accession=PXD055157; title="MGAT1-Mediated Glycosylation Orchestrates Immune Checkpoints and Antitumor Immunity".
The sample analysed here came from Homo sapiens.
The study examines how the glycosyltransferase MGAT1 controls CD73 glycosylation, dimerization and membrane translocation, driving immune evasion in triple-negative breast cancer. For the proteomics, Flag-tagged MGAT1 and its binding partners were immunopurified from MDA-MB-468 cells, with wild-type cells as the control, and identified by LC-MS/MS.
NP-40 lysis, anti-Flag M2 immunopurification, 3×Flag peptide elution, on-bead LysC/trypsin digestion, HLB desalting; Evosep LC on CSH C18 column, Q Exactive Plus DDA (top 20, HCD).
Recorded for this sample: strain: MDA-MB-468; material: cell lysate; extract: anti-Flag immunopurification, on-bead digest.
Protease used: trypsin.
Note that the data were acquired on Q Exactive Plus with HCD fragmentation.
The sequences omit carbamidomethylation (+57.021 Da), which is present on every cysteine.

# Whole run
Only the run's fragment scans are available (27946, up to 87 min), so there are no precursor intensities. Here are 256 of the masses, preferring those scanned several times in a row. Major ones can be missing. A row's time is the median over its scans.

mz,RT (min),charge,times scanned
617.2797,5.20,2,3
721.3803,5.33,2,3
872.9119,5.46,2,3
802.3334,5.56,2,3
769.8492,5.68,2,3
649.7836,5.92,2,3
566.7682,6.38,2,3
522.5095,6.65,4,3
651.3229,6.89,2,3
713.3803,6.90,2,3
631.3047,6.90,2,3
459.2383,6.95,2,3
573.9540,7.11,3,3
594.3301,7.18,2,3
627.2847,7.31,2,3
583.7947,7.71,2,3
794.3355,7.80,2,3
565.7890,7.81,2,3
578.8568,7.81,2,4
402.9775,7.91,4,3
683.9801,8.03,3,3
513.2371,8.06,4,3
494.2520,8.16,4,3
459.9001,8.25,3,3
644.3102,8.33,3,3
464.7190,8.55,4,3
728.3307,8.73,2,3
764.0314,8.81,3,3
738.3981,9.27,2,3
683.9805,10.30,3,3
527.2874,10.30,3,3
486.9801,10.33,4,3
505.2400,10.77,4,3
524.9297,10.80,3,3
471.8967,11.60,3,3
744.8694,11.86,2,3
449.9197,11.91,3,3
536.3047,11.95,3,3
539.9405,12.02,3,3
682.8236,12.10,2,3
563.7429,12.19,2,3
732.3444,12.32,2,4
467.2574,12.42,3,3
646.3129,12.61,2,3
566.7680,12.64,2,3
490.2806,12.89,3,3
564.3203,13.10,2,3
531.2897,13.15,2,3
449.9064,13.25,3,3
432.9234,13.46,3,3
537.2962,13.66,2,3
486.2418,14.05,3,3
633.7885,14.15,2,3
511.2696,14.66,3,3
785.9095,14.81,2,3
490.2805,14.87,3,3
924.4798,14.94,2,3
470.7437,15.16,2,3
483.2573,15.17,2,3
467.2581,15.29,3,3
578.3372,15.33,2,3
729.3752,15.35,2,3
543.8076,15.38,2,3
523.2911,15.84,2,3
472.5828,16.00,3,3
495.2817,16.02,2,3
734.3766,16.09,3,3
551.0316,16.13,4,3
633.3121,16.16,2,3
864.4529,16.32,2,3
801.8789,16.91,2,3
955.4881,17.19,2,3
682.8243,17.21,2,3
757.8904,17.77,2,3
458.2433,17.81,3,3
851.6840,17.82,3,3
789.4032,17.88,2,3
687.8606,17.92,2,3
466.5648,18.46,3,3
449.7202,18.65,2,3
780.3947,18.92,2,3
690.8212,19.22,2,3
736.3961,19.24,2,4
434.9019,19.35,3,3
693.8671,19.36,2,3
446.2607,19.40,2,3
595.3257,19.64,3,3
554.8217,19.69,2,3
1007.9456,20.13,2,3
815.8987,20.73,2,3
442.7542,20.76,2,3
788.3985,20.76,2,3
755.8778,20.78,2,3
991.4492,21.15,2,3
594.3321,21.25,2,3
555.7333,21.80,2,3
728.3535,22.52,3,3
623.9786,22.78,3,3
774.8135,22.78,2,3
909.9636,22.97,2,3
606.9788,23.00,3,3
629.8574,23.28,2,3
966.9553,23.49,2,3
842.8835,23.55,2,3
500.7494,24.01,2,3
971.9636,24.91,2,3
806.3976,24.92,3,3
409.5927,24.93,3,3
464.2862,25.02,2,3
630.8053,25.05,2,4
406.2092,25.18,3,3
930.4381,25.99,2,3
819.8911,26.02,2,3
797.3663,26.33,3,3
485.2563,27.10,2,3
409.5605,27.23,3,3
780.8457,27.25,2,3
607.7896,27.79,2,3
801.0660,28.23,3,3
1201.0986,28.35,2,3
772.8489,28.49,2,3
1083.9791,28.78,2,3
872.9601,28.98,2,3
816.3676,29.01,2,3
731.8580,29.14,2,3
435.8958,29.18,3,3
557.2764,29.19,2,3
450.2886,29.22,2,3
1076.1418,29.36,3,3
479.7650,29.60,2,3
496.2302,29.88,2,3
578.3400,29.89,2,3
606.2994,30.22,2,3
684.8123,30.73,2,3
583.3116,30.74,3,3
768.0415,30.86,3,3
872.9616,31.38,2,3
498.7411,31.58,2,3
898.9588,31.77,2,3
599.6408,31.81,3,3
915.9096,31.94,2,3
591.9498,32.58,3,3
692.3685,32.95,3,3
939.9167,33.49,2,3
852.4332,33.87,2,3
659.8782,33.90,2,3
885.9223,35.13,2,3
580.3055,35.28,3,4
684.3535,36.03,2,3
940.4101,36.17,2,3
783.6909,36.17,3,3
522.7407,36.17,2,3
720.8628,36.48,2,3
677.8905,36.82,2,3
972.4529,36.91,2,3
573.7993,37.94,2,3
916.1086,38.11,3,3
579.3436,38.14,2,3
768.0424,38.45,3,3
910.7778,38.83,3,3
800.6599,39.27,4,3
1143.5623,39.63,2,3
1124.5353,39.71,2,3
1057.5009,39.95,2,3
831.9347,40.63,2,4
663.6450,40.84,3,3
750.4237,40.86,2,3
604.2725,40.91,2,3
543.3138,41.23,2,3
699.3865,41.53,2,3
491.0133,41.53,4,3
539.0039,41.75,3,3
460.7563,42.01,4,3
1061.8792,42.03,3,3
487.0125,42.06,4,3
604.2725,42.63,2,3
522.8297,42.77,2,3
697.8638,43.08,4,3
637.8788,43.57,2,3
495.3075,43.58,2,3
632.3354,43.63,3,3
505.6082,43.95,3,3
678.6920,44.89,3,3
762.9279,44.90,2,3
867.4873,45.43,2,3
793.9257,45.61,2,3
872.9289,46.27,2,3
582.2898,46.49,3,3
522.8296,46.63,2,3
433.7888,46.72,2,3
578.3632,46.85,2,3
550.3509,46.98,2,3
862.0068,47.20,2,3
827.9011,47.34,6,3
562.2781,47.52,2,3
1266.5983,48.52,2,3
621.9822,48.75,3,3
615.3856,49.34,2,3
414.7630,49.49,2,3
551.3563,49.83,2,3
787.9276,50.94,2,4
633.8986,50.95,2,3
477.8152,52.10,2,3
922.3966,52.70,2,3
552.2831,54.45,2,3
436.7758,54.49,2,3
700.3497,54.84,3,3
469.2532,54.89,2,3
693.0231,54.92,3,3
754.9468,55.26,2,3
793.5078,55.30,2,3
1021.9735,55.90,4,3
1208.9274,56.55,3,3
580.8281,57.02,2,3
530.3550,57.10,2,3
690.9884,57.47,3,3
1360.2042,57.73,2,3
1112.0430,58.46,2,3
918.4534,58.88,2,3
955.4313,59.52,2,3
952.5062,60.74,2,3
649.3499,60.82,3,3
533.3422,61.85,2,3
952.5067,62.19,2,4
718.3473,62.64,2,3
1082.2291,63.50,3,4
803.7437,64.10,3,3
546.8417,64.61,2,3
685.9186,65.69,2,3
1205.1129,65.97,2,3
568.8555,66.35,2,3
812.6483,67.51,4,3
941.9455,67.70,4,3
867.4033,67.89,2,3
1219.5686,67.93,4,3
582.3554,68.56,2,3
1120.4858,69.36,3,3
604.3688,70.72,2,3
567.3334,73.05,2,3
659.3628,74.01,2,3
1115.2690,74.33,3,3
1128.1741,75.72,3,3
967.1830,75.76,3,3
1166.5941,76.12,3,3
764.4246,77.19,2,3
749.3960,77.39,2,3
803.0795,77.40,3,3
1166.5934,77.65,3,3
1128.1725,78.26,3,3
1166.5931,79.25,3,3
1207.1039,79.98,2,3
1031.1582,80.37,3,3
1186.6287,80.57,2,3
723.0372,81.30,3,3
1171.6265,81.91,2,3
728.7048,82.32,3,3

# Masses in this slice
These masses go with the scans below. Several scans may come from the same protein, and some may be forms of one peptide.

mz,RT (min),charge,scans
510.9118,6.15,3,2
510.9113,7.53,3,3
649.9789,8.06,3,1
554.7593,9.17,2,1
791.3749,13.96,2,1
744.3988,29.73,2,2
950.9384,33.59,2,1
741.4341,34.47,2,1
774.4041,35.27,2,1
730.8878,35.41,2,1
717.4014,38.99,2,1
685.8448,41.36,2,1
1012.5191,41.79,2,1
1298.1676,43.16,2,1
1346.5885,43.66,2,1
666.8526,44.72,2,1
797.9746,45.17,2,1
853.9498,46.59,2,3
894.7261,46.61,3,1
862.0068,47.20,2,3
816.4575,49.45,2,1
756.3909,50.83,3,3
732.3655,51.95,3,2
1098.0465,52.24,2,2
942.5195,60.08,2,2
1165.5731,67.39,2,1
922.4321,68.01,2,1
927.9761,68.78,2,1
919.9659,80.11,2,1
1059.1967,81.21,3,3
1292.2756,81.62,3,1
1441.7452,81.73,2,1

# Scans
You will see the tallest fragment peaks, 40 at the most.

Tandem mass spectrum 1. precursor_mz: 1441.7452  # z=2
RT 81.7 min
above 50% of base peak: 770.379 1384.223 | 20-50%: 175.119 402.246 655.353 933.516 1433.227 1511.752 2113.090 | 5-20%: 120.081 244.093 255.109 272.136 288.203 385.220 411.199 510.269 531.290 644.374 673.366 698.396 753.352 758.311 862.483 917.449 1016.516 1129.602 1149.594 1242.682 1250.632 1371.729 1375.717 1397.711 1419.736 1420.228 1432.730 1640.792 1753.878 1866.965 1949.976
What it could be:
#1 DRVGVQDFVLLENFTSEAAFIENLR (confidence 99%)
Protein: Unconventional myosin-Ic (MYO1C, O00159)
Fragment annotation: 120.081 = imm(F) | 175.119 = y1 | 244.093 = int QD | 255.109 = b2-NH3 | 272.136 = b2 | 288.203 = y2 | 385.220 = y3-NH3 | 402.246 = y3 | 411.199 = b4-NH3 | 510.269 = b5-NH3 | 531.290 = y4 | 644.374 = y5 | 655.353 = b6 | 753.352 = b7-NH3 | 770.379 = b7 | 862.483 = y7 | 917.449 = b8 | 933.516 = y8 | 1016.516 = b9 | 1129.602 = b10 | 1149.594 = y10 | 1242.682 = b11 | 1250.632 = y11 | 1371.729 = b12 | 1375.717 = y24-NH3^2 | 1384.223 = y24^2 | 1397.711 = y12 | 1432.730 = parent-H2O^2 | 1433.227 = parent-NH3^2 | 1511.752 = y13 | 1640.792 = y14 | 1753.878 = y15 | 1866.965 = y16 | 1949.976 = b17 | 2113.090 = y18

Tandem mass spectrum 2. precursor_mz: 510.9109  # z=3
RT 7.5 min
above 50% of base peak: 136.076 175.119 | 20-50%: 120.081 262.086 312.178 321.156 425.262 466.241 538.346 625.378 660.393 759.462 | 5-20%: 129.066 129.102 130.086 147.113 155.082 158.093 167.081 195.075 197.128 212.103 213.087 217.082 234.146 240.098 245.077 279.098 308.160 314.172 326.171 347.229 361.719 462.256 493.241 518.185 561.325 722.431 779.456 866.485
What it could be:
#1 [Acetyl]-MSEMSIDRNIHR (confidence 90%)
Protein: Glutamate-rich protein 6 (ERICH6, Q7L0X2)
Fragment annotation: 158.093 = y1-NH3 | 175.119 = y1 | 312.178 = y2 | 425.262 = y3 | 462.256 = y7^2

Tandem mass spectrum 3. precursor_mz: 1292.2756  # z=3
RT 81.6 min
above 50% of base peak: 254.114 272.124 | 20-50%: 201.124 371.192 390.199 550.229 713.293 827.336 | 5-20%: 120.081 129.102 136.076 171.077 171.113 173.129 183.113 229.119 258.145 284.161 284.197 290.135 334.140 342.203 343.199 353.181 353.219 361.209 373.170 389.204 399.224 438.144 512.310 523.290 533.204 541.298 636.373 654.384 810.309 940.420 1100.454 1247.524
What it could be:
#1 STTVLGLLDIYGFEVFQHNSFEQFCINYCNEK via the M+2 peak (confidence 80%)
Protein: Unconventional myosin-Ic (MYO1C, O00159), if the peptide is right
Fragment annotation: 120.081 = imm(F) | 129.102 = y1-H2O | 136.076 = imm(Y) | 171.077 = b2-H2O | 171.113 = int LG | 173.129 = int TV-CO | 183.113 = int TV-H2O | 201.124 = int TV | 229.119 = int LD | 258.145 = y2-H2O | 272.124 = b3-H2O | 284.197 = int LGL | 290.135 = b3 | 334.140 = int GFE | 342.203 = int LLD | 361.209 = a4 | 371.192 = b4-H2O | 373.170 = y3-NH3 | 389.204 = b4 | 390.199 = y3 | 399.224 = int GLLD | 438.144 = int NYC | 533.204 = y4-NH3 | 541.298 = b6-H2O | 550.229 = y4 | 654.384 = b7-H2O | 713.293 = y5 | 810.309 = y6-NH3 | 827.336 = y6 | 940.420 = y7 | 1100.454 = y8 | 1247.524 = y9

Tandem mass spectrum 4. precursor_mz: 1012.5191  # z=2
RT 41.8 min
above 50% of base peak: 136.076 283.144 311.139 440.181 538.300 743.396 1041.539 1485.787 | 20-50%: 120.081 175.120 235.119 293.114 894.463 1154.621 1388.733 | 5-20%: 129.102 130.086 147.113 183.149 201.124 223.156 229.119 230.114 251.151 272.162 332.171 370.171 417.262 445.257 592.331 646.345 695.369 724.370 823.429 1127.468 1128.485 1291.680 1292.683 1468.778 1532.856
What it could be:
#1 FYEVPPHLFAVADTVYR (confidence 99%)
Protein: Unconventional myosin-Ic (MYO1C, O00159)
Fragment annotation: 120.081 = imm(F) | 136.076 = imm(Y) | 175.120 = y1 | 201.124 = int TV | 223.156 = int HL-CO | 229.119 = int EV | 235.119 = int PH | 251.151 = int HL | 283.144 = a2 | 293.114 = int YE | 311.139 = b2 | 332.171 = int PPH | 440.181 = b3 | 445.257 = int PPHL | 538.300 = y4 | 646.345 = y11^2 | 724.370 = y6 | 743.396 = y13^2 | 823.429 = y7 | 894.463 = y8 | 1041.539 = y9 | 1154.621 = y10 | 1291.680 = y11 | 1292.683 = y11 13C | 1388.733 = y12 | 1485.787 = y13

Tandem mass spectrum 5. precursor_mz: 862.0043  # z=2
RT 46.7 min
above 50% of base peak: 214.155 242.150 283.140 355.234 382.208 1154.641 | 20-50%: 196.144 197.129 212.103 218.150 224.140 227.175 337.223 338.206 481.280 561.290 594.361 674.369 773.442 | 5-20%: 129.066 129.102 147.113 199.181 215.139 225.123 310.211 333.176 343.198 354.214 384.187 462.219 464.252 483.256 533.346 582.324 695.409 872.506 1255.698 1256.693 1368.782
What it could be:
#1 QLLLTPNAVVIVEDAK (confidence 99%)
Protein: Unconventional myosin-Ic (MYO1C, O00159)
Fragment annotation: 129.102 = y1-H2O | 147.113 = y1 | 197.129 = int LT-H2O | 199.181 = int LL-CO | 212.103 = int PN | 214.155 = a2 | 215.139 = int LT | 218.150 = y2 | 224.140 = b2-H2O | 225.123 = b2-NH3 | 227.175 = int LL | 242.150 = b2 | 283.140 = int PNA | 333.176 = y3 | 337.223 = b3-H2O | 338.206 = b3-NH3 | 355.234 = b3 | 382.208 = int PNAV | 384.187 = int TPNA | 462.219 = y4 | 481.280 = int PNAVV | 561.290 = y5 | 594.361 = int PNAVVI | 674.369 = y6 | 773.442 = y7 | 872.506 = y8 | 1154.641 = y11 | 1255.698 = y12 | 1256.693 = y12 13C | 1368.782 = y13

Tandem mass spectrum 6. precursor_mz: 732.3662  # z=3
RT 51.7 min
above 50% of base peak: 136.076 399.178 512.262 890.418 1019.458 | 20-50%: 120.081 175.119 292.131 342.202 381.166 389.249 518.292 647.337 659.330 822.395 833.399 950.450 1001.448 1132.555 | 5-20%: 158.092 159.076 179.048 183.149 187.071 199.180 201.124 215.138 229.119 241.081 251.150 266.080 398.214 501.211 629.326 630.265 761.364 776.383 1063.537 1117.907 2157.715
What it could be:
#1 NFHIFYQLLEGGEEETLR (confidence 99%)
Protein: Unconventional myosin-Ic (MYO1C, O00159)
Fragment annotation: 120.081 = imm(F) | 136.076 = imm(Y) | 158.092 = y1-NH3 | 159.076 = int EG-CO | 175.119 = y1 | 187.071 = int EG | 215.138 = int TL | 251.150 = int HI | 292.131 = int YQ | 381.166 = b3-H2O | 389.249 = y3 | 399.178 = b3 | 512.262 = b4 | 518.292 = y4 | 629.326 = y5-H2O | 647.337 = y5 | 659.330 = b5 | 776.383 = y6 | 822.395 = b6 | 833.399 = y7 | 890.418 = y8 | 950.450 = b7 | 1001.448 = y9-H2O | 1019.458 = y9 | 1063.537 = b8 | 1132.555 = y10

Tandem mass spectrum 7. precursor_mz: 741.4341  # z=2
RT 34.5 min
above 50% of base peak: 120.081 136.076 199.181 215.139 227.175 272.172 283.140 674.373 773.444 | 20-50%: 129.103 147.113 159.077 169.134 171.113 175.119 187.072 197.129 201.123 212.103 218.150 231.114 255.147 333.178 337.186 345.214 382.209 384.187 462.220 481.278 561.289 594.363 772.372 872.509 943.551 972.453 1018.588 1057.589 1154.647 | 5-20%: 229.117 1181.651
Relative to scan 5, this peptide measures about 241.14 Da lighter. Shared peaks include scan 5's y2, y3, y4, y5, y6, y7, y8 and y11.
What it could be:
#1 LLTPNAVVIVEDAK (confidence 99%)
Protein: Unconventional myosin-Ic (MYO1C, O00159)
Fragment annotation: 129.103 = y1-H2O | 147.113 = y1 | 199.181 = a2 | 201.123 = y2-NH3 | 218.150 = y2 | 227.175 = b2 | 283.140 = int PNA | 333.178 = y3 | 382.209 = int PNAV | 384.187 = int TPNA | 462.220 = y4 | 481.278 = int PNAVV | 561.289 = y5 | 594.363 = int PNAVVI | 674.373 = y6 | 773.444 = y7 | 872.509 = y8 | 943.551 = y9 | 1057.589 = y10 | 1154.647 = y11

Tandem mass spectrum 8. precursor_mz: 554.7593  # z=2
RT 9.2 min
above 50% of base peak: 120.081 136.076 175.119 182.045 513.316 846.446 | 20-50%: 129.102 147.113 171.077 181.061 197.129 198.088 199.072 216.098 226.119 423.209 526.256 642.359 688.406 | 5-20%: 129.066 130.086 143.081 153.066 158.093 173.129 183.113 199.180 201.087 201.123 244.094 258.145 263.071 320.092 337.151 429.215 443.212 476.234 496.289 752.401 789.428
What it could be:
#1 DM[Oxidation]GFEPQIR (confidence 99%)
Protein: Probable ATP-dependent RNA helicase DDX5 (DDX5, P17844) (or a close relative)
Fragment annotation: 120.081 = imm(F) | 158.093 = y1-NH3 | 175.119 = y1 | 199.072 = b2-CH4SO | 263.071 = b2 | 320.092 = b3 | 496.289 = y4-NH3 | 513.316 = y4 | 642.359 = y5 | 789.428 = y6 | 846.446 = y7

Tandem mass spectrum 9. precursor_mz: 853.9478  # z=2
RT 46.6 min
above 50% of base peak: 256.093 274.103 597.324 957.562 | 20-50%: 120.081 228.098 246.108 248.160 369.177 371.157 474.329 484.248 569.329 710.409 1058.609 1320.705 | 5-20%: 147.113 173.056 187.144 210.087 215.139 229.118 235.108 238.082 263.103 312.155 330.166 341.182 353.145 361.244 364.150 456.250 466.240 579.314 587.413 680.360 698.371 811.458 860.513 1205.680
What it could be:
#1 DGTIDFTPGSELLITK (confidence 99%)
Protein: Unconventional myosin-Ic (MYO1C, O00159)
Fragment annotation: 120.081 = imm(F) | 147.113 = y1 | 173.056 = b2 | 187.144 = int TI-CO | 215.139 = int TI | 229.118 = int ID | 235.108 = int DF-CO | 246.108 = a3 | 248.160 = y2 | 256.093 = b3-H2O | 263.103 = int DF | 274.103 = b3 | 312.155 = int TID-H2O | 330.166 = int TID | 361.244 = y3 | 364.150 = int DFT | 369.177 = b4-H2O | 371.157 = int PGSE | 474.329 = y4 | 587.413 = y5 | 597.324 = int PGSELL | 860.513 = y8 | 957.562 = y9 | 1058.609 = y10 | 1205.680 = y11 | 1320.705 = y12

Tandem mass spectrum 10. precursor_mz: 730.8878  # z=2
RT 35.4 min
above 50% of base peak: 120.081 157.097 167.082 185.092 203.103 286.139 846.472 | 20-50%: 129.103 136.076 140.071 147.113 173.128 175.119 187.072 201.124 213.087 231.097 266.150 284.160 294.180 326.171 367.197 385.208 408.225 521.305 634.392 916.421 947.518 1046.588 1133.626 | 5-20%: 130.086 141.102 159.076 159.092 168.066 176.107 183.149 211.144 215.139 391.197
What it could be:
#1 TEPSVTPDLLNFK (confidence 99%)
Protein: Myosin phosphatase Rho-interacting protein (MPRIP, Q6WCQ1)
Fragment annotation: 120.081 = imm(F) | 129.103 = y1-H2O | 130.086 = y1-NH3 | 147.113 = y1 | 157.097 = int PS-CO | 167.082 = int PS-H2O | 173.128 = int VT-CO | 185.092 = int PS | 201.124 = int VT | 203.103 = a2 | 213.087 = b2-H2O | 231.097 = b2 | 266.150 = int PSV-H2O | 284.160 = int PSV | 294.180 = y2 | 326.171 = int PDL | 385.208 = int PSVT | 391.197 = y3-NH3 | 408.225 = y3 | 521.305 = y4 | 634.392 = y5 | 846.472 = y7 | 947.518 = y8 | 1046.588 = y9 | 1133.626 = y10

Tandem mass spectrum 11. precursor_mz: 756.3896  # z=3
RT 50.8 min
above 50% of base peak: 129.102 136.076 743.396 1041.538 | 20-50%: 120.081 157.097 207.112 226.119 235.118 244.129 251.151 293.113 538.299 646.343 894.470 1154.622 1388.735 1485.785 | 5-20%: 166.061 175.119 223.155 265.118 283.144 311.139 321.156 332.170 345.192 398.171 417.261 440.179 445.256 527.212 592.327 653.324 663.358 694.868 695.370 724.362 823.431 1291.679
Against scan 4, this peptide measures about 243.12 Da heavier. The peaks in common include that scan's y8, y9, y10, y11, y11^2, y12, y13 and y13^2.
What it could be:
#1 GVSFYEVPPHLFAVADTVYR (confidence 99%)
Protein: Unconventional myosin-Ic (MYO1C, O00159)
Fragment annotation: 120.081 = imm(F) | 129.102 = a2 | 136.076 = imm(Y) | 157.097 = b2 | 175.119 = y1 | 223.155 = int HL-CO | 226.119 = b3-H2O | 235.118 = int PH | 244.129 = b3 | 251.151 = int HL | 265.118 = int YE-CO | 283.144 = int FY-CO | 293.113 = int YE | 311.139 = int FY | 321.156 = y2-NH3 | 332.170 = int PPH | 398.171 = int SFY | 440.179 = int FYE | 445.256 = int PPHL | 527.212 = int SFYE | 538.299 = y4 | 592.327 = int PPHLF | 646.343 = y11^2 | 653.324 = y5 | 663.358 = int PPHLFA | 694.868 = y12^2 | 695.370 = y12^2 13C | 724.362 = y6 | 743.396 = y13^2 | 823.431 = y7 | 894.470 = y8 | 1041.538 = y9 | 1154.622 = y10 | 1291.679 = y11 | 1388.735 = y12 | 1485.785 = y13

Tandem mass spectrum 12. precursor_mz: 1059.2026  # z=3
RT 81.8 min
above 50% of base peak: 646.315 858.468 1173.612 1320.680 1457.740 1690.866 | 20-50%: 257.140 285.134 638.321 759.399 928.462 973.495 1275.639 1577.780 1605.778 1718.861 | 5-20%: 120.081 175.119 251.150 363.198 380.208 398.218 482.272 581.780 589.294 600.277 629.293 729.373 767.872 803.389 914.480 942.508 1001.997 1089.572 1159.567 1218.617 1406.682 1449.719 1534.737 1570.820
What it could be:
#1 IPDRPYSLFEGMAGAIHFLSDVLGPETSR (confidence 99%)
Protein: LanC-like protein 2 (LANCL2, Q9NS86)
Fragment annotation: 120.081 = imm(F) | 175.119 = y1 | 251.150 = int IH | 257.140 = int HF-CO | 285.134 = int HF | 363.198 = y3 | 380.208 = y7^2 | 398.218 = int IHF | 482.272 = b4 | 589.294 = y5 | 629.293 = y6-NH3 | 638.321 = b11^2 | 646.315 = y6 | 729.373 = y13^2 | 759.399 = y7 | 767.872 = b14^2 | 803.389 = b15^2 | 858.468 = y8 | 928.462 = b17^2 | 942.508 = b8 | 973.495 = y9 | 1001.997 = b18^2 | 1089.572 = b9 | 1159.567 = b21^2 | 1173.612 = y11 | 1218.617 = b10 | 1275.639 = b11 | 1320.680 = y12 | 1406.682 = b12 | 1457.740 = y13 | 1534.737 = b14 | 1570.820 = y14 | 1577.780 = a15 | 1605.778 = b15 | 1690.866 = a16 | 1718.861 = b16

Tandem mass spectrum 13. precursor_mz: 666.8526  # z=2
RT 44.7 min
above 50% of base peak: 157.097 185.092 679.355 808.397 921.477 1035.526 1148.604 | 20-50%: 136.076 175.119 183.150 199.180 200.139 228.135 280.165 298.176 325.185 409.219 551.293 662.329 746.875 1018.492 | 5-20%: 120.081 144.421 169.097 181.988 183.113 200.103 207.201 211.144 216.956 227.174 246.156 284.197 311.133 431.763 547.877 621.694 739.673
What it could be:
#1 SPLNLEQAAYAR (confidence 99%)
Protein: Unconventional myosin-Ic (MYO1C, O00159)
Fragment annotation: 136.076 = imm(Y) | 157.097 = a2 | 175.119 = y1 | 183.150 = int PL-CO | 185.092 = b2 | 200.103 = int QA | 200.139 = int LN-CO | 211.144 = int PL | 228.135 = int LN | 246.156 = y2 | 280.165 = b3-H2O | 298.176 = b3 | 325.185 = int PLN | 409.219 = y3 | 551.293 = y5 | 662.329 = y6-NH3 | 679.355 = y6 | 808.397 = y7 | 921.477 = y8 | 1018.492 = y9-NH3 | 1035.526 = y9 | 1148.604 = y10

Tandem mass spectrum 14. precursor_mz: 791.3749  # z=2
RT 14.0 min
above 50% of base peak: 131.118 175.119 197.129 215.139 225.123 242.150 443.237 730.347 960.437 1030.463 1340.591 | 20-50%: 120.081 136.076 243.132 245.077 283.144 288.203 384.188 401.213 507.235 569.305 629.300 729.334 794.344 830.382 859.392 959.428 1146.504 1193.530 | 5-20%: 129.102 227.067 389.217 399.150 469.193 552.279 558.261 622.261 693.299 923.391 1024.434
What it could be:
#1 LQFYAETCPAPER (confidence 99%)
Protein: Unconventional myosin-Ic (MYO1C, O00159)
Fragment annotation: 120.081 = imm(F) | 136.076 = imm(Y) | 175.119 = y1 | 225.123 = b2-NH3 | 242.150 = b2 | 384.188 = y3-NH3 | 389.217 = b3 | 401.213 = y3 | 552.279 = b4 | 569.305 = y5 | 729.334 = y6 | 830.382 = y7 | 959.428 = y8 | 1030.463 = y9 | 1193.530 = y10 | 1340.591 = y11

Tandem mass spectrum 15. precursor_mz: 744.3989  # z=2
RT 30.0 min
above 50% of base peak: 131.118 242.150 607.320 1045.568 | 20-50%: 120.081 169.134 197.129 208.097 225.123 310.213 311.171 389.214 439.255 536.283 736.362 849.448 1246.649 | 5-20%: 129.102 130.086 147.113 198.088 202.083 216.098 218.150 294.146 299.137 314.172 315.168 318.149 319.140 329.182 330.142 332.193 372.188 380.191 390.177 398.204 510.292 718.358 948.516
What it could be:
#1 LQSNPVLEAFGNAK (confidence 99%)
Protein: Unconventional myosin-Ic (MYO1C, O00159) (or a close relative)
Fragment annotation: 120.081 = imm(F) | 129.102 = y1-H2O | 130.086 = y1-NH3 | 147.113 = y1 | 169.134 = int PV-CO | 197.129 = int PV | 198.088 = int QS-H2O | 202.083 = int SN | 216.098 = int QS | 218.150 = y2 | 225.123 = b2-NH3 | 242.150 = b2 | 299.137 = int SNP | 310.213 = int PVL | 311.171 = b3-H2O | 314.172 = int LEA | 315.168 = y3-NH3 | 319.140 = int FGN | 329.182 = b3 | 330.142 = int QSN | 332.193 = y3 | 372.188 = y4-NH3 | 389.214 = y4 | 390.177 = int AFGN | 398.204 = int SNPV | 439.255 = int PVLE | 510.292 = int PVLEA | 536.283 = y5 | 607.320 = y6 | 718.358 = y7-H2O | 736.362 = y7 | 849.448 = y8 | 948.516 = y9 | 1045.568 = y10 | 1246.649 = y12

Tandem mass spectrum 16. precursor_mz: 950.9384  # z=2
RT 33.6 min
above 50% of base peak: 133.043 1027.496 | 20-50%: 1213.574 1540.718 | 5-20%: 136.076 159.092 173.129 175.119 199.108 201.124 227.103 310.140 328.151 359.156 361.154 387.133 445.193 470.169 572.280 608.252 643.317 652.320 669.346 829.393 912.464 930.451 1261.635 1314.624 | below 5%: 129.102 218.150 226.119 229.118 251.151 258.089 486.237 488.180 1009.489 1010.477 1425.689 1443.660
What it could be:
#1 SLCPETWPTWAGRPQD (confidence 99%)
Protein: Unconventional myosin-Ic (MYO1C, O00159)
Fragment annotation: 133.043 = imm(C(cam)) | 159.092 = imm(W) | 173.129 = a2 | 199.108 = int PT | 201.124 = b2 | 226.119 = int PQ | 227.103 = int PE | 258.089 = int CP | 310.140 = int PET-H2O | 328.151 = int PET | 359.156 = y3 | 361.154 = b3 | 387.133 = int CPE | 486.237 = int TWPT | 488.180 = int CPET | 572.280 = y5 | 643.317 = y6 | 669.346 = int PTWAGR | 829.393 = y7 | 930.451 = y8 | 1009.489 = y9-H2O | 1010.477 = y9-NH3 | 1027.496 = y9 | 1213.574 = y10 | 1314.624 = y11 | 1443.660 = y12 | 1540.718 = y13

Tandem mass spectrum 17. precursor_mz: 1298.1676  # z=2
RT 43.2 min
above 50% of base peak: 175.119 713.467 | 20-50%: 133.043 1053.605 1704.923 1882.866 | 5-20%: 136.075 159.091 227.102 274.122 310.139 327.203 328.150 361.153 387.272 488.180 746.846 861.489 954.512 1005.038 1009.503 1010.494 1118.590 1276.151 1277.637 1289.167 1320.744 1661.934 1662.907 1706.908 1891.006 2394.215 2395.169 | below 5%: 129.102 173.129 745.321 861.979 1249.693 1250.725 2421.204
What it could be:
#1 SLCPETWPTWAGRPQDGVAVLVR (confidence 90%)
Protein: Unconventional myosin-Ic (MYO1C, O00159)
Fragment annotation: 133.043 = imm(C(cam)) | 159.091 = imm(W) | 173.129 = a2 | 175.119 = y1 | 227.102 = int PE | 274.122 = int LC | 310.139 = int PET-H2O | 327.203 = int GVAV | 328.150 = int PET | 361.153 = b3 | 387.272 = y3 | 488.180 = int CPET | 713.467 = y7 | 954.512 = y17^2 | 1005.038 = y18^2 | 1053.605 = y10 | 1249.693 = y12-NH3 | 1289.167 = parent-H2O^2 | 1320.744 = y13-NH3 | 1704.923 = y16-NH3 | 1882.866 = b16 | 1891.006 = y17-NH3 | 2395.169 = y21 | 2421.204 = b22

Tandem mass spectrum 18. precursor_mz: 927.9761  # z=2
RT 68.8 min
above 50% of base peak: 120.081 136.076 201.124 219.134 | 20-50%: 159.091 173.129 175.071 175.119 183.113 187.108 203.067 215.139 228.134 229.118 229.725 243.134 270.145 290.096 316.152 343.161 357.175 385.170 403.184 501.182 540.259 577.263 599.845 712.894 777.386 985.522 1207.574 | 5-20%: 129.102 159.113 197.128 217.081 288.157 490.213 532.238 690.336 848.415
What it could be:
#1 IDYANLTGISVSSLSDSL (confidence 90%)
Protein: Unconventional myosin-Ic (MYO1C, O00159)
Fragment annotation: 136.076 = imm(Y) | 201.124 = a2 | 219.134 = y2 | 229.118 = b2 | 270.145 = int SSL-H2O | 288.157 = int SSL | 290.096 = int SDS | 316.152 = y3-H2O | 403.184 = y4-H2O | 577.263 = b5 | 848.415 = b8

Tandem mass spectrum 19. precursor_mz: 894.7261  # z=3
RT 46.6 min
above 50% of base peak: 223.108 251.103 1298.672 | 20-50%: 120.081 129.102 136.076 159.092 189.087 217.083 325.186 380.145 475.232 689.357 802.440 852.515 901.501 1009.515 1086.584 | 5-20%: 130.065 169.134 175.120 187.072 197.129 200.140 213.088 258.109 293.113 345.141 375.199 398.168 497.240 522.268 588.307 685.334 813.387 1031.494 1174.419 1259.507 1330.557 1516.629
What it could be:
#1 SEQEEYEAEGIAWEPVQYFNNK and a sodium ion in place of a proton (+21.982 Da), position not fixed by the fragments (confidence 40%)
Protein: Unconventional myosin-Ic (MYO1C, O00159), if the peptide is right
Fragment annotation: 120.081 = imm(F) | 129.102 = y1-H2O | 136.076 = imm(Y) | 159.092 = imm(W) | 189.087 = a2 | 217.083 = b2 | 258.109 = int AEG | 325.186 = int PVQ | 345.141 = b3 | 375.199 = y3 | 522.268 = y4 | 685.334 = y5 | 813.387 = y6 | 1009.515 = y8

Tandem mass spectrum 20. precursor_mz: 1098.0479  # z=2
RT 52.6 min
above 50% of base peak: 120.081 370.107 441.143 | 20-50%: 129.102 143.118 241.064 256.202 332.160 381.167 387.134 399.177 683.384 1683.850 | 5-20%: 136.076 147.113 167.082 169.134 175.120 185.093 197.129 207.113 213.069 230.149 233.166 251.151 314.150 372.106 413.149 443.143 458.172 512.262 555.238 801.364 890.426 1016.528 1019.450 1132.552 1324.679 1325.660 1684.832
The same neutral mass as scan 6, in a different charge state. Shared peaks include that scan's b3, b4, y1, y8, y9 and y10.
What it could be:
#1 NFHIFYQLLEGGEEETLR (confidence 90%)
Protein: Unconventional myosin-Ic (MYO1C, O00159)
Fragment annotation: 120.081 = imm(F) | 136.076 = imm(Y) | 175.120 = y1 | 381.167 = b3-H2O | 399.177 = b3 | 512.262 = b4 | 890.426 = y8 | 1019.450 = y9 | 1132.552 = y10 | 1683.850 = y14

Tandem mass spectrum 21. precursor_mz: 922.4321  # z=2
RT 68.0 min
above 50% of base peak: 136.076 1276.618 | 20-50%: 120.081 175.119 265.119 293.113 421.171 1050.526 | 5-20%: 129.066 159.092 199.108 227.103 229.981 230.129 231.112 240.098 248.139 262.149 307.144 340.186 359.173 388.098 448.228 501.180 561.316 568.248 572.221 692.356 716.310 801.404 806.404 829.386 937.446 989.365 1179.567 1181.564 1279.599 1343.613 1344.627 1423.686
What it could be:
#1 YEQFPELMNMLWSR (confidence 99%)
Protein: Clathrin interactor 1 (CLINT1, Q14677)
Fragment annotation: 120.081 = imm(F) | 136.076 = imm(Y) | 159.092 = imm(W) | 175.119 = y1 | 199.108 = int PE-CO | 227.103 = int PE | 262.149 = y2 | 265.119 = a2 | 293.113 = b2 | 340.186 = int PEL | 359.173 = int LMN | 421.171 = b3 | 448.228 = y3 | 561.316 = y4 | 568.248 = b4 | 692.356 = y5 | 716.310 = int PELMNM | 806.404 = y6 | 937.446 = y7 | 1050.526 = y8 | 1179.567 = y9 | 1276.618 = y10 | 1423.686 = y11

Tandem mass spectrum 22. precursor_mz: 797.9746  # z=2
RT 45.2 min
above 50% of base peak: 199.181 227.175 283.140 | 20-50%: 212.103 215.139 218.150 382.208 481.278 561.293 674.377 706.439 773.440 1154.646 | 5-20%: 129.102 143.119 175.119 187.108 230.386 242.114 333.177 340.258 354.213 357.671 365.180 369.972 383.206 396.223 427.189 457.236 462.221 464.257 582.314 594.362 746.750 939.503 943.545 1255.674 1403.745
Compared with scan 7, the neutral mass is about 113.08 Da heavier. Shared peaks include scan 7's y2, y3, y4, y5, y6, y7, y9 and y11.
What it could be:
#1 LLLTPNAVVIVEDAK (confidence 99%)
Protein: Unconventional myosin-Ic (MYO1C, O00159)
Fragment annotation: 129.102 = y1-H2O | 199.181 = a2 | 212.103 = int PN | 215.139 = int LT | 218.150 = y2 | 227.175 = b2 | 283.140 = int PNA | 333.177 = y3 | 340.258 = b3 | 382.208 = int PNAV | 462.221 = y4 | 481.278 = int PNAVV | 561.293 = y5 | 594.362 = int PNAVVI | 674.377 = y6 | 773.440 = y7 | 943.545 = y9 | 1154.646 = y11 | 1255.674 = y12

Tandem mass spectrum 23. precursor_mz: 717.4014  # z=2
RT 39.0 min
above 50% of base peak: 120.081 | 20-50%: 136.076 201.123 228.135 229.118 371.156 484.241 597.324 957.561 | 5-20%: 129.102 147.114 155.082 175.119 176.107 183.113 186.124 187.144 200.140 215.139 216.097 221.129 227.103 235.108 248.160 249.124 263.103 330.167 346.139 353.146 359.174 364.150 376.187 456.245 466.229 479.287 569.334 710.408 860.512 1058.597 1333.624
Relative to scan 9, this peptide measures about 273.09 Da lighter. Recurring here: scan 9's y1, y2, y8, y9 and y10.
What it could be:
#1 IDFTPGSELLITK (confidence 99%)
Protein: Unconventional myosin-Ic (MYO1C, O00159)
Fragment annotation: 120.081 = imm(F) | 129.102 = y1-H2O | 147.114 = y1 | 155.082 = int PG | 187.144 = int IT-CO | 201.123 = a2 | 215.139 = int IT | 221.129 = int FT-CO | 229.118 = b2 | 235.108 = int DF-CO | 248.160 = y2 | 249.124 = int FT | 263.103 = int DF | 330.167 = int SEL | 346.139 = int DFT-H2O | 364.150 = int DFT | 371.156 = int PGSE | 376.187 = b3 | 479.287 = y9^2 | 484.241 = int PGSEL | 597.324 = int PGSELL | 860.512 = y8 | 957.561 = y9 | 1058.597 = y10

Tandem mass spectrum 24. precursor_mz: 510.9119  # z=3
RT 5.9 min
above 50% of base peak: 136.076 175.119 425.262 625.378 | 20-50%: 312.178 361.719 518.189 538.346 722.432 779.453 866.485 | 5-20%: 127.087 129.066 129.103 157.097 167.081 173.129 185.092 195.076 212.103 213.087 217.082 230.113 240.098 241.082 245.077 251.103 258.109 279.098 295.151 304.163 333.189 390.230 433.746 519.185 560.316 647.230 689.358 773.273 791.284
The same precursor as scan 2, but 2 min earlier. The peaks in common include scan 2's y1, y2 and y3.
What it could be:
#1 [Acetyl]-MSEMSIDRNIHR (confidence 90%)
Protein: Glutamate-rich protein 6 (ERICH6, Q7L0X2)
Fragment annotation: 175.119 = y1 | 295.151 = y2-NH3 | 312.178 = y2 | 425.262 = y3

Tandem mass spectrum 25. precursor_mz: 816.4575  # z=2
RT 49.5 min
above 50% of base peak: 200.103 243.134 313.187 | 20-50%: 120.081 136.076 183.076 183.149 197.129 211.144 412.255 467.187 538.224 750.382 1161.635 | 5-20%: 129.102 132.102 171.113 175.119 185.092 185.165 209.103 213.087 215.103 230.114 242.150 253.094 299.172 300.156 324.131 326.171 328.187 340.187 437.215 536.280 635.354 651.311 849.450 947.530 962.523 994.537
What it could be:
#1 AQLVVIAHDVDPIEL (confidence 90%)
Protein: Large ribosomal subunit protein eL8 (RPL7A, P62424)
Fragment annotation: 132.102 = y1 | 183.076 = b2-NH3 | 200.103 = b2 | 243.134 = y2-H2O | 313.187 = b3 | 324.131 = int AHD | 326.171 = int DPI | 340.187 = int PIE | 412.255 = b4 | 437.215 = int IAHD | 467.187 = int HDVD | 947.530 = b9 | 1161.635 = b11

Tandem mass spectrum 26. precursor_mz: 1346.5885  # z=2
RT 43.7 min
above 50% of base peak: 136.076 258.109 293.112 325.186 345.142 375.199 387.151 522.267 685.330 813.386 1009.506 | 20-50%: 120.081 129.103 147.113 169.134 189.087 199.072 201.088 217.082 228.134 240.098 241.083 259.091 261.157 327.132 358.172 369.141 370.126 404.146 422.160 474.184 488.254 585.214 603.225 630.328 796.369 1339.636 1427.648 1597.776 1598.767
What it could be:
#1 SEQEEYEAEGIAW[Dioxidation]EPVQYFNNK (confidence 85%)
Protein: Unconventional myosin-Ic (MYO1C, O00159)
Fragment annotation: 120.081 = imm(F) | 129.103 = y1-H2O | 136.076 = imm(Y) | 147.113 = y1 | 189.087 = a2 | 199.072 = b2-H2O | 201.088 = int EA | 217.082 = b2 | 228.134 = int VQ | 240.098 = int EQ-H2O | 241.083 = int EE-H2O | 258.109 = int EQ | 259.091 = int EE | 261.157 = y2 | 293.112 = int EY | 325.186 = int PVQ | 327.132 = b3-H2O | 345.142 = b3 | 358.172 = y3-NH3 | 369.141 = int EQE-H2O | 375.199 = y3 | 387.151 = int EQE | 474.184 = b4 | 488.254 = int PVQY | 522.267 = y4 | 585.214 = b5-H2O | 603.225 = b5 | 685.330 = y5 | 796.369 = y6-NH3 | 813.386 = y6 | 1009.506 = y8 | 1427.648 = y11 | 1597.776 = y13 | 1598.767 = y13 13C

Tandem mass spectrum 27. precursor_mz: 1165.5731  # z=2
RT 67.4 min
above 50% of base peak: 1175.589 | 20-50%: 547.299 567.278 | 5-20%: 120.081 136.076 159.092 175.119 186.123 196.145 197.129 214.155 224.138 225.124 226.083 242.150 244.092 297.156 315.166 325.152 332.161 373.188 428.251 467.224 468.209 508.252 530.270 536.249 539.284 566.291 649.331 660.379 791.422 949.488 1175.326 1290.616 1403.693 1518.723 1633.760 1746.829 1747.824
What it could be:
#1 QLENVLDDLDPESAMLPAGFR (confidence 99%)
Protein: Tropomodulin-2 (TMOD2, Q9NZR1)
Fragment annotation: 120.081 = imm(F) | 175.119 = y1 | 214.155 = a2 | 224.138 = b2-H2O | 225.124 = b2-NH3 | 226.083 = int EN-H2O | 242.150 = b2 | 244.092 = int EN | 373.188 = int PAGF | 467.224 = b4-H2O | 468.209 = b4-NH3 | 530.270 = y5-NH3 | 547.299 = y5 | 566.291 = b5-H2O | 567.278 = b5-NH3 | 660.379 = y6 | 791.422 = y7 | 949.488 = y9 | 1175.589 = y11 | 1290.616 = y12 | 1403.693 = y13 | 1518.723 = y14 | 1633.760 = y15 | 1746.829 = y16 | 1747.824 = y16 13C

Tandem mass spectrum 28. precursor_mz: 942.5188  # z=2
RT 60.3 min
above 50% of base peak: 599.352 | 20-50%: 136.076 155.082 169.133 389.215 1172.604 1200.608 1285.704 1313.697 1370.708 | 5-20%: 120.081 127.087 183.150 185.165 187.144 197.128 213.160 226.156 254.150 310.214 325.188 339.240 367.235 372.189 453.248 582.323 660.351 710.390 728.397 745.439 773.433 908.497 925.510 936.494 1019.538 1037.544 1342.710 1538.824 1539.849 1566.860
What it could be:
#1 FRENLIYTYIGPVLVS (confidence 99%)
Protein: Unconventional myosin-Ic (MYO1C, O00159)
Fragment annotation: 120.081 = imm(F) | 136.076 = imm(Y) | 254.150 = int GPV | 310.214 = int PVL | 367.235 = int IGPV | 660.351 = b5 | 745.439 = a6 | 773.433 = b6 | 908.497 = a7 | 936.494 = b7 | 1019.538 = b8-H2O | 1037.544 = b8 | 1200.608 = b9 | 1285.704 = a10 | 1313.697 = b10 | 1370.708 = b11 | 1566.860 = b13

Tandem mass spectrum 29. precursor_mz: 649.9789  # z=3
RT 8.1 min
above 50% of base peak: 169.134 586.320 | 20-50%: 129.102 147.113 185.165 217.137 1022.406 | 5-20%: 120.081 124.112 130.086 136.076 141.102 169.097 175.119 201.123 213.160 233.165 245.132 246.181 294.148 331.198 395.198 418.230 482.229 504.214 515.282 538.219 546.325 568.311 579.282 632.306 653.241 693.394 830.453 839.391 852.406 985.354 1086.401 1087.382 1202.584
What it could be:
#1 IMGSSNGVDQEHFSNVVK (confidence 90%)
Protein: Tropomodulin-3 (TMOD3, Q9NYL9)
Fragment annotation: 120.081 = imm(F) | 129.102 = y1-H2O | 130.086 = y1-NH3 | 147.113 = y1 | 217.137 = a2 | 245.132 = b2 | 246.181 = y2 | 546.325 = y5 | 693.394 = y6 | 830.453 = y7 | 852.406 = y16^2 | 1202.584 = y10

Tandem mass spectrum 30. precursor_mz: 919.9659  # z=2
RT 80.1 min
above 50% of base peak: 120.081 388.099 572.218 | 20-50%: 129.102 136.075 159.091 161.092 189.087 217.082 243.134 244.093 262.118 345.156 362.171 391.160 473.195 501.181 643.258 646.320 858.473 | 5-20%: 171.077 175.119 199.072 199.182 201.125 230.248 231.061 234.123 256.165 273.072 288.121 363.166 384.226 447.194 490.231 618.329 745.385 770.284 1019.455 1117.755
What it could be:
#1 VGVQDFVLLENFTSEAA (confidence 90%)
Protein: Unconventional myosin-Ic (MYO1C, O00159)
Fragment annotation: 120.081 = imm(F) | 129.102 = a2 | 161.092 = y2 | 256.165 = b3 | 288.121 = int SEA | 345.156 = int NFT-H2O | 362.171 = int DFV | 363.166 = int NFT | 384.226 = b4 | 391.160 = int QDF | 490.231 = int VQDF | 618.329 = a6 | 646.320 = b6 | 745.385 = b7 | 858.473 = b8

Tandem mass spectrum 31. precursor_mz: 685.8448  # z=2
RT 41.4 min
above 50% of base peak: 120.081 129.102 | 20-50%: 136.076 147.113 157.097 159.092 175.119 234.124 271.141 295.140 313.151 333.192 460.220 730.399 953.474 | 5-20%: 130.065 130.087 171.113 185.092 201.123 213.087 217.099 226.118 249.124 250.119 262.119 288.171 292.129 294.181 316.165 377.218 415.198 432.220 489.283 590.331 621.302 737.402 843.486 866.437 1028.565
What it could be:
#1 GVNFSEFTGVWK (confidence 99%)
Protein: Programmed cell death protein 6 (PDCD6, O75340)
Fragment annotation: 120.081 = imm(F) | 129.102 = a2 | 130.087 = y1-NH3 | 147.113 = y1 | 157.097 = b2 | 159.092 = imm(W) | 234.124 = int NF-CO | 249.124 = int FT | 262.119 = int NF | 271.141 = b3 | 316.165 = y2-NH3 | 333.192 = y2 | 489.283 = y4 | 590.331 = y5 | 737.402 = y6 | 866.437 = y7 | 953.474 = y8

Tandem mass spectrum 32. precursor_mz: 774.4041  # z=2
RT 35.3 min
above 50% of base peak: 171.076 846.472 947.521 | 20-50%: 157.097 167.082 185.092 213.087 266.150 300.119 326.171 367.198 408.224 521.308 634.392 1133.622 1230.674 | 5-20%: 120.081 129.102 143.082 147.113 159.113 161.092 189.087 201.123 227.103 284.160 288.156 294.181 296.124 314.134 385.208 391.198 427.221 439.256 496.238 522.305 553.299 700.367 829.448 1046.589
Against scan 10, this peptide measures about 87.03 Da heavier. Recurring here: scan 10's y2, y3, y4, y5, y7, y8, y9 and y10.
What it could be:
#1 STEPSVTPDLLNFK (confidence 99%)
Protein: Myosin phosphatase Rho-interacting protein (MPRIP, Q6WCQ1)
Fragment annotation: 120.081 = imm(F) | 129.102 = y1-H2O | 147.113 = y1 | 157.097 = int PS-CO | 161.092 = a2 | 167.082 = int PS-H2O | 171.076 = b2-H2O | 185.092 = int PS | 189.087 = b2 | 201.123 = int VT | 213.087 = int PD | 227.103 = int EP | 266.150 = int PSV-H2O | 284.160 = int PSV | 288.156 = int SVT | 294.181 = y2 | 296.124 = int EPS-H2O | 300.119 = b3-H2O | 314.134 = int EPS | 326.171 = int PDL | 385.208 = int PSVT | 391.198 = y3-NH3 | 408.224 = y3 | 427.221 = int TPDL | 439.256 = int PDLL | 521.308 = y4 | 553.299 = int PDLLN | 634.392 = y5 | 700.367 = int PDLLNF | 829.448 = y7-NH3 | 846.472 = y7 | 947.521 = y8 | 1046.589 = y9 | 1133.622 = y10 | 1230.674 = y11

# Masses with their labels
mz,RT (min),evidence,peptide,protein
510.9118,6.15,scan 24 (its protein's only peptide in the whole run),[Acetyl]-MSEMSIDRNIHR,ERICH6 (rests on one peptide)
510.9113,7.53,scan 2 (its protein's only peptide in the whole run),[Acetyl]-MSEMSIDRNIHR,ERICH6 (rests on one peptide)
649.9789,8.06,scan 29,IMGSSNGVDQEHFSNVVK,TMOD3
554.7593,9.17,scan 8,DM[Oxidation]GFEPQIR,DDX5 (or a close relative)
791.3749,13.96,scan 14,LQFYAETCPAPER,MYO1C
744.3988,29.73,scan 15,LQSNPVLEAFGNAK,MYO1C (or a close relative)
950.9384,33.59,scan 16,SLCPETWPTWAGRPQD,MYO1C
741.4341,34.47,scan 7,LLTPNAVVIVEDAK,MYO1C
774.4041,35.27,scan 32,STEPSVTPDLLNFK,MPRIP
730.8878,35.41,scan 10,TEPSVTPDLLNFK,MPRIP
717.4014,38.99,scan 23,IDFTPGSELLITK,MYO1C
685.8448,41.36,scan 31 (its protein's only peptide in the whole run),GVNFSEFTGVWK,PDCD6 (rests on one peptide)
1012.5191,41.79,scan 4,FYEVPPHLFAVADTVYR,MYO1C
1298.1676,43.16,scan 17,SLCPETWPTWAGRPQDGVAVLVR,MYO1C
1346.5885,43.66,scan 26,SEQEEYEAEGIAW[Dioxidation]EPVQYFNNK,MYO1C
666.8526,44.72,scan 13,SPLNLEQAAYAR,MYO1C
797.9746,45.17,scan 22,LLLTPNAVVIVEDAK,MYO1C
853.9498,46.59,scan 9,DGTIDFTPGSELLITK,MYO1C
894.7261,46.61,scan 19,SEQEEYEAEGIAWEPVQYFNNK with a sodium ion in place of a proton (+21.982 Da); the site is not settled (only a guess),"MYO1C, if the peptide is right"
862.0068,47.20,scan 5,QLLLTPNAVVIVEDAK,MYO1C
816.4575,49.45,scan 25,AQLVVIAHDVDPIEL,RPL7A
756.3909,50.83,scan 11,GVSFYEVPPHLFAVADTVYR,MYO1C
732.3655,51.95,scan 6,NFHIFYQLLEGGEEETLR,MYO1C
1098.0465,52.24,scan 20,NFHIFYQLLEGGEEETLR,MYO1C
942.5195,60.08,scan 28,FRENLIYTYIGPVLVS,MYO1C
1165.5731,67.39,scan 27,QLENVLDDLDPESAMLPAGFR,TMOD2
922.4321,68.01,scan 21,YEQFPELMNMLWSR,CLINT1
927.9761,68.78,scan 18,IDYANLTGISVSSLSDSL,MYO1C
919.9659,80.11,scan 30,VGVQDFVLLENFTSEAA,MYO1C
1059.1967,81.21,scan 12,IPDRPYSLFEGMAGAIHFLSDVLGPETSR,LANCL2
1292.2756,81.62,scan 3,STTVLGLLDIYGFEVFQHNSFEQFCINYCNEK via the M+2 peak (uncertain),"MYO1C, if the peptide is right"
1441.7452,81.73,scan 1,DRVGVQDFVLLENFTSEAAFIENLR,MYO1C

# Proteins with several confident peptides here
- Scans 1, 4, 5, 6, 7, 9, 11, 13, 14, 15, 16, 17, 18, 20, 22, 23, 26, 28 and 30: 18 peptides of Unconventional myosin-Ic (MYO1C, O00159). These scans cover residues 44-68, 71-86, 106-125, 154-166, 175-188, 236-253, 367-378, 456-477, 677-699, 939-954, 959-976 and 1032-1047 of its 1063 residues. 1 of the peptides could also come from a close relative. Scans 3 and 19 may belong here too.
- Scans 10 and 32: 2 peptides of Myosin phosphatase Rho-interacting protein (MPRIP, Q6WCQ1). These scans cover residues 377-390 of its 1025 residues.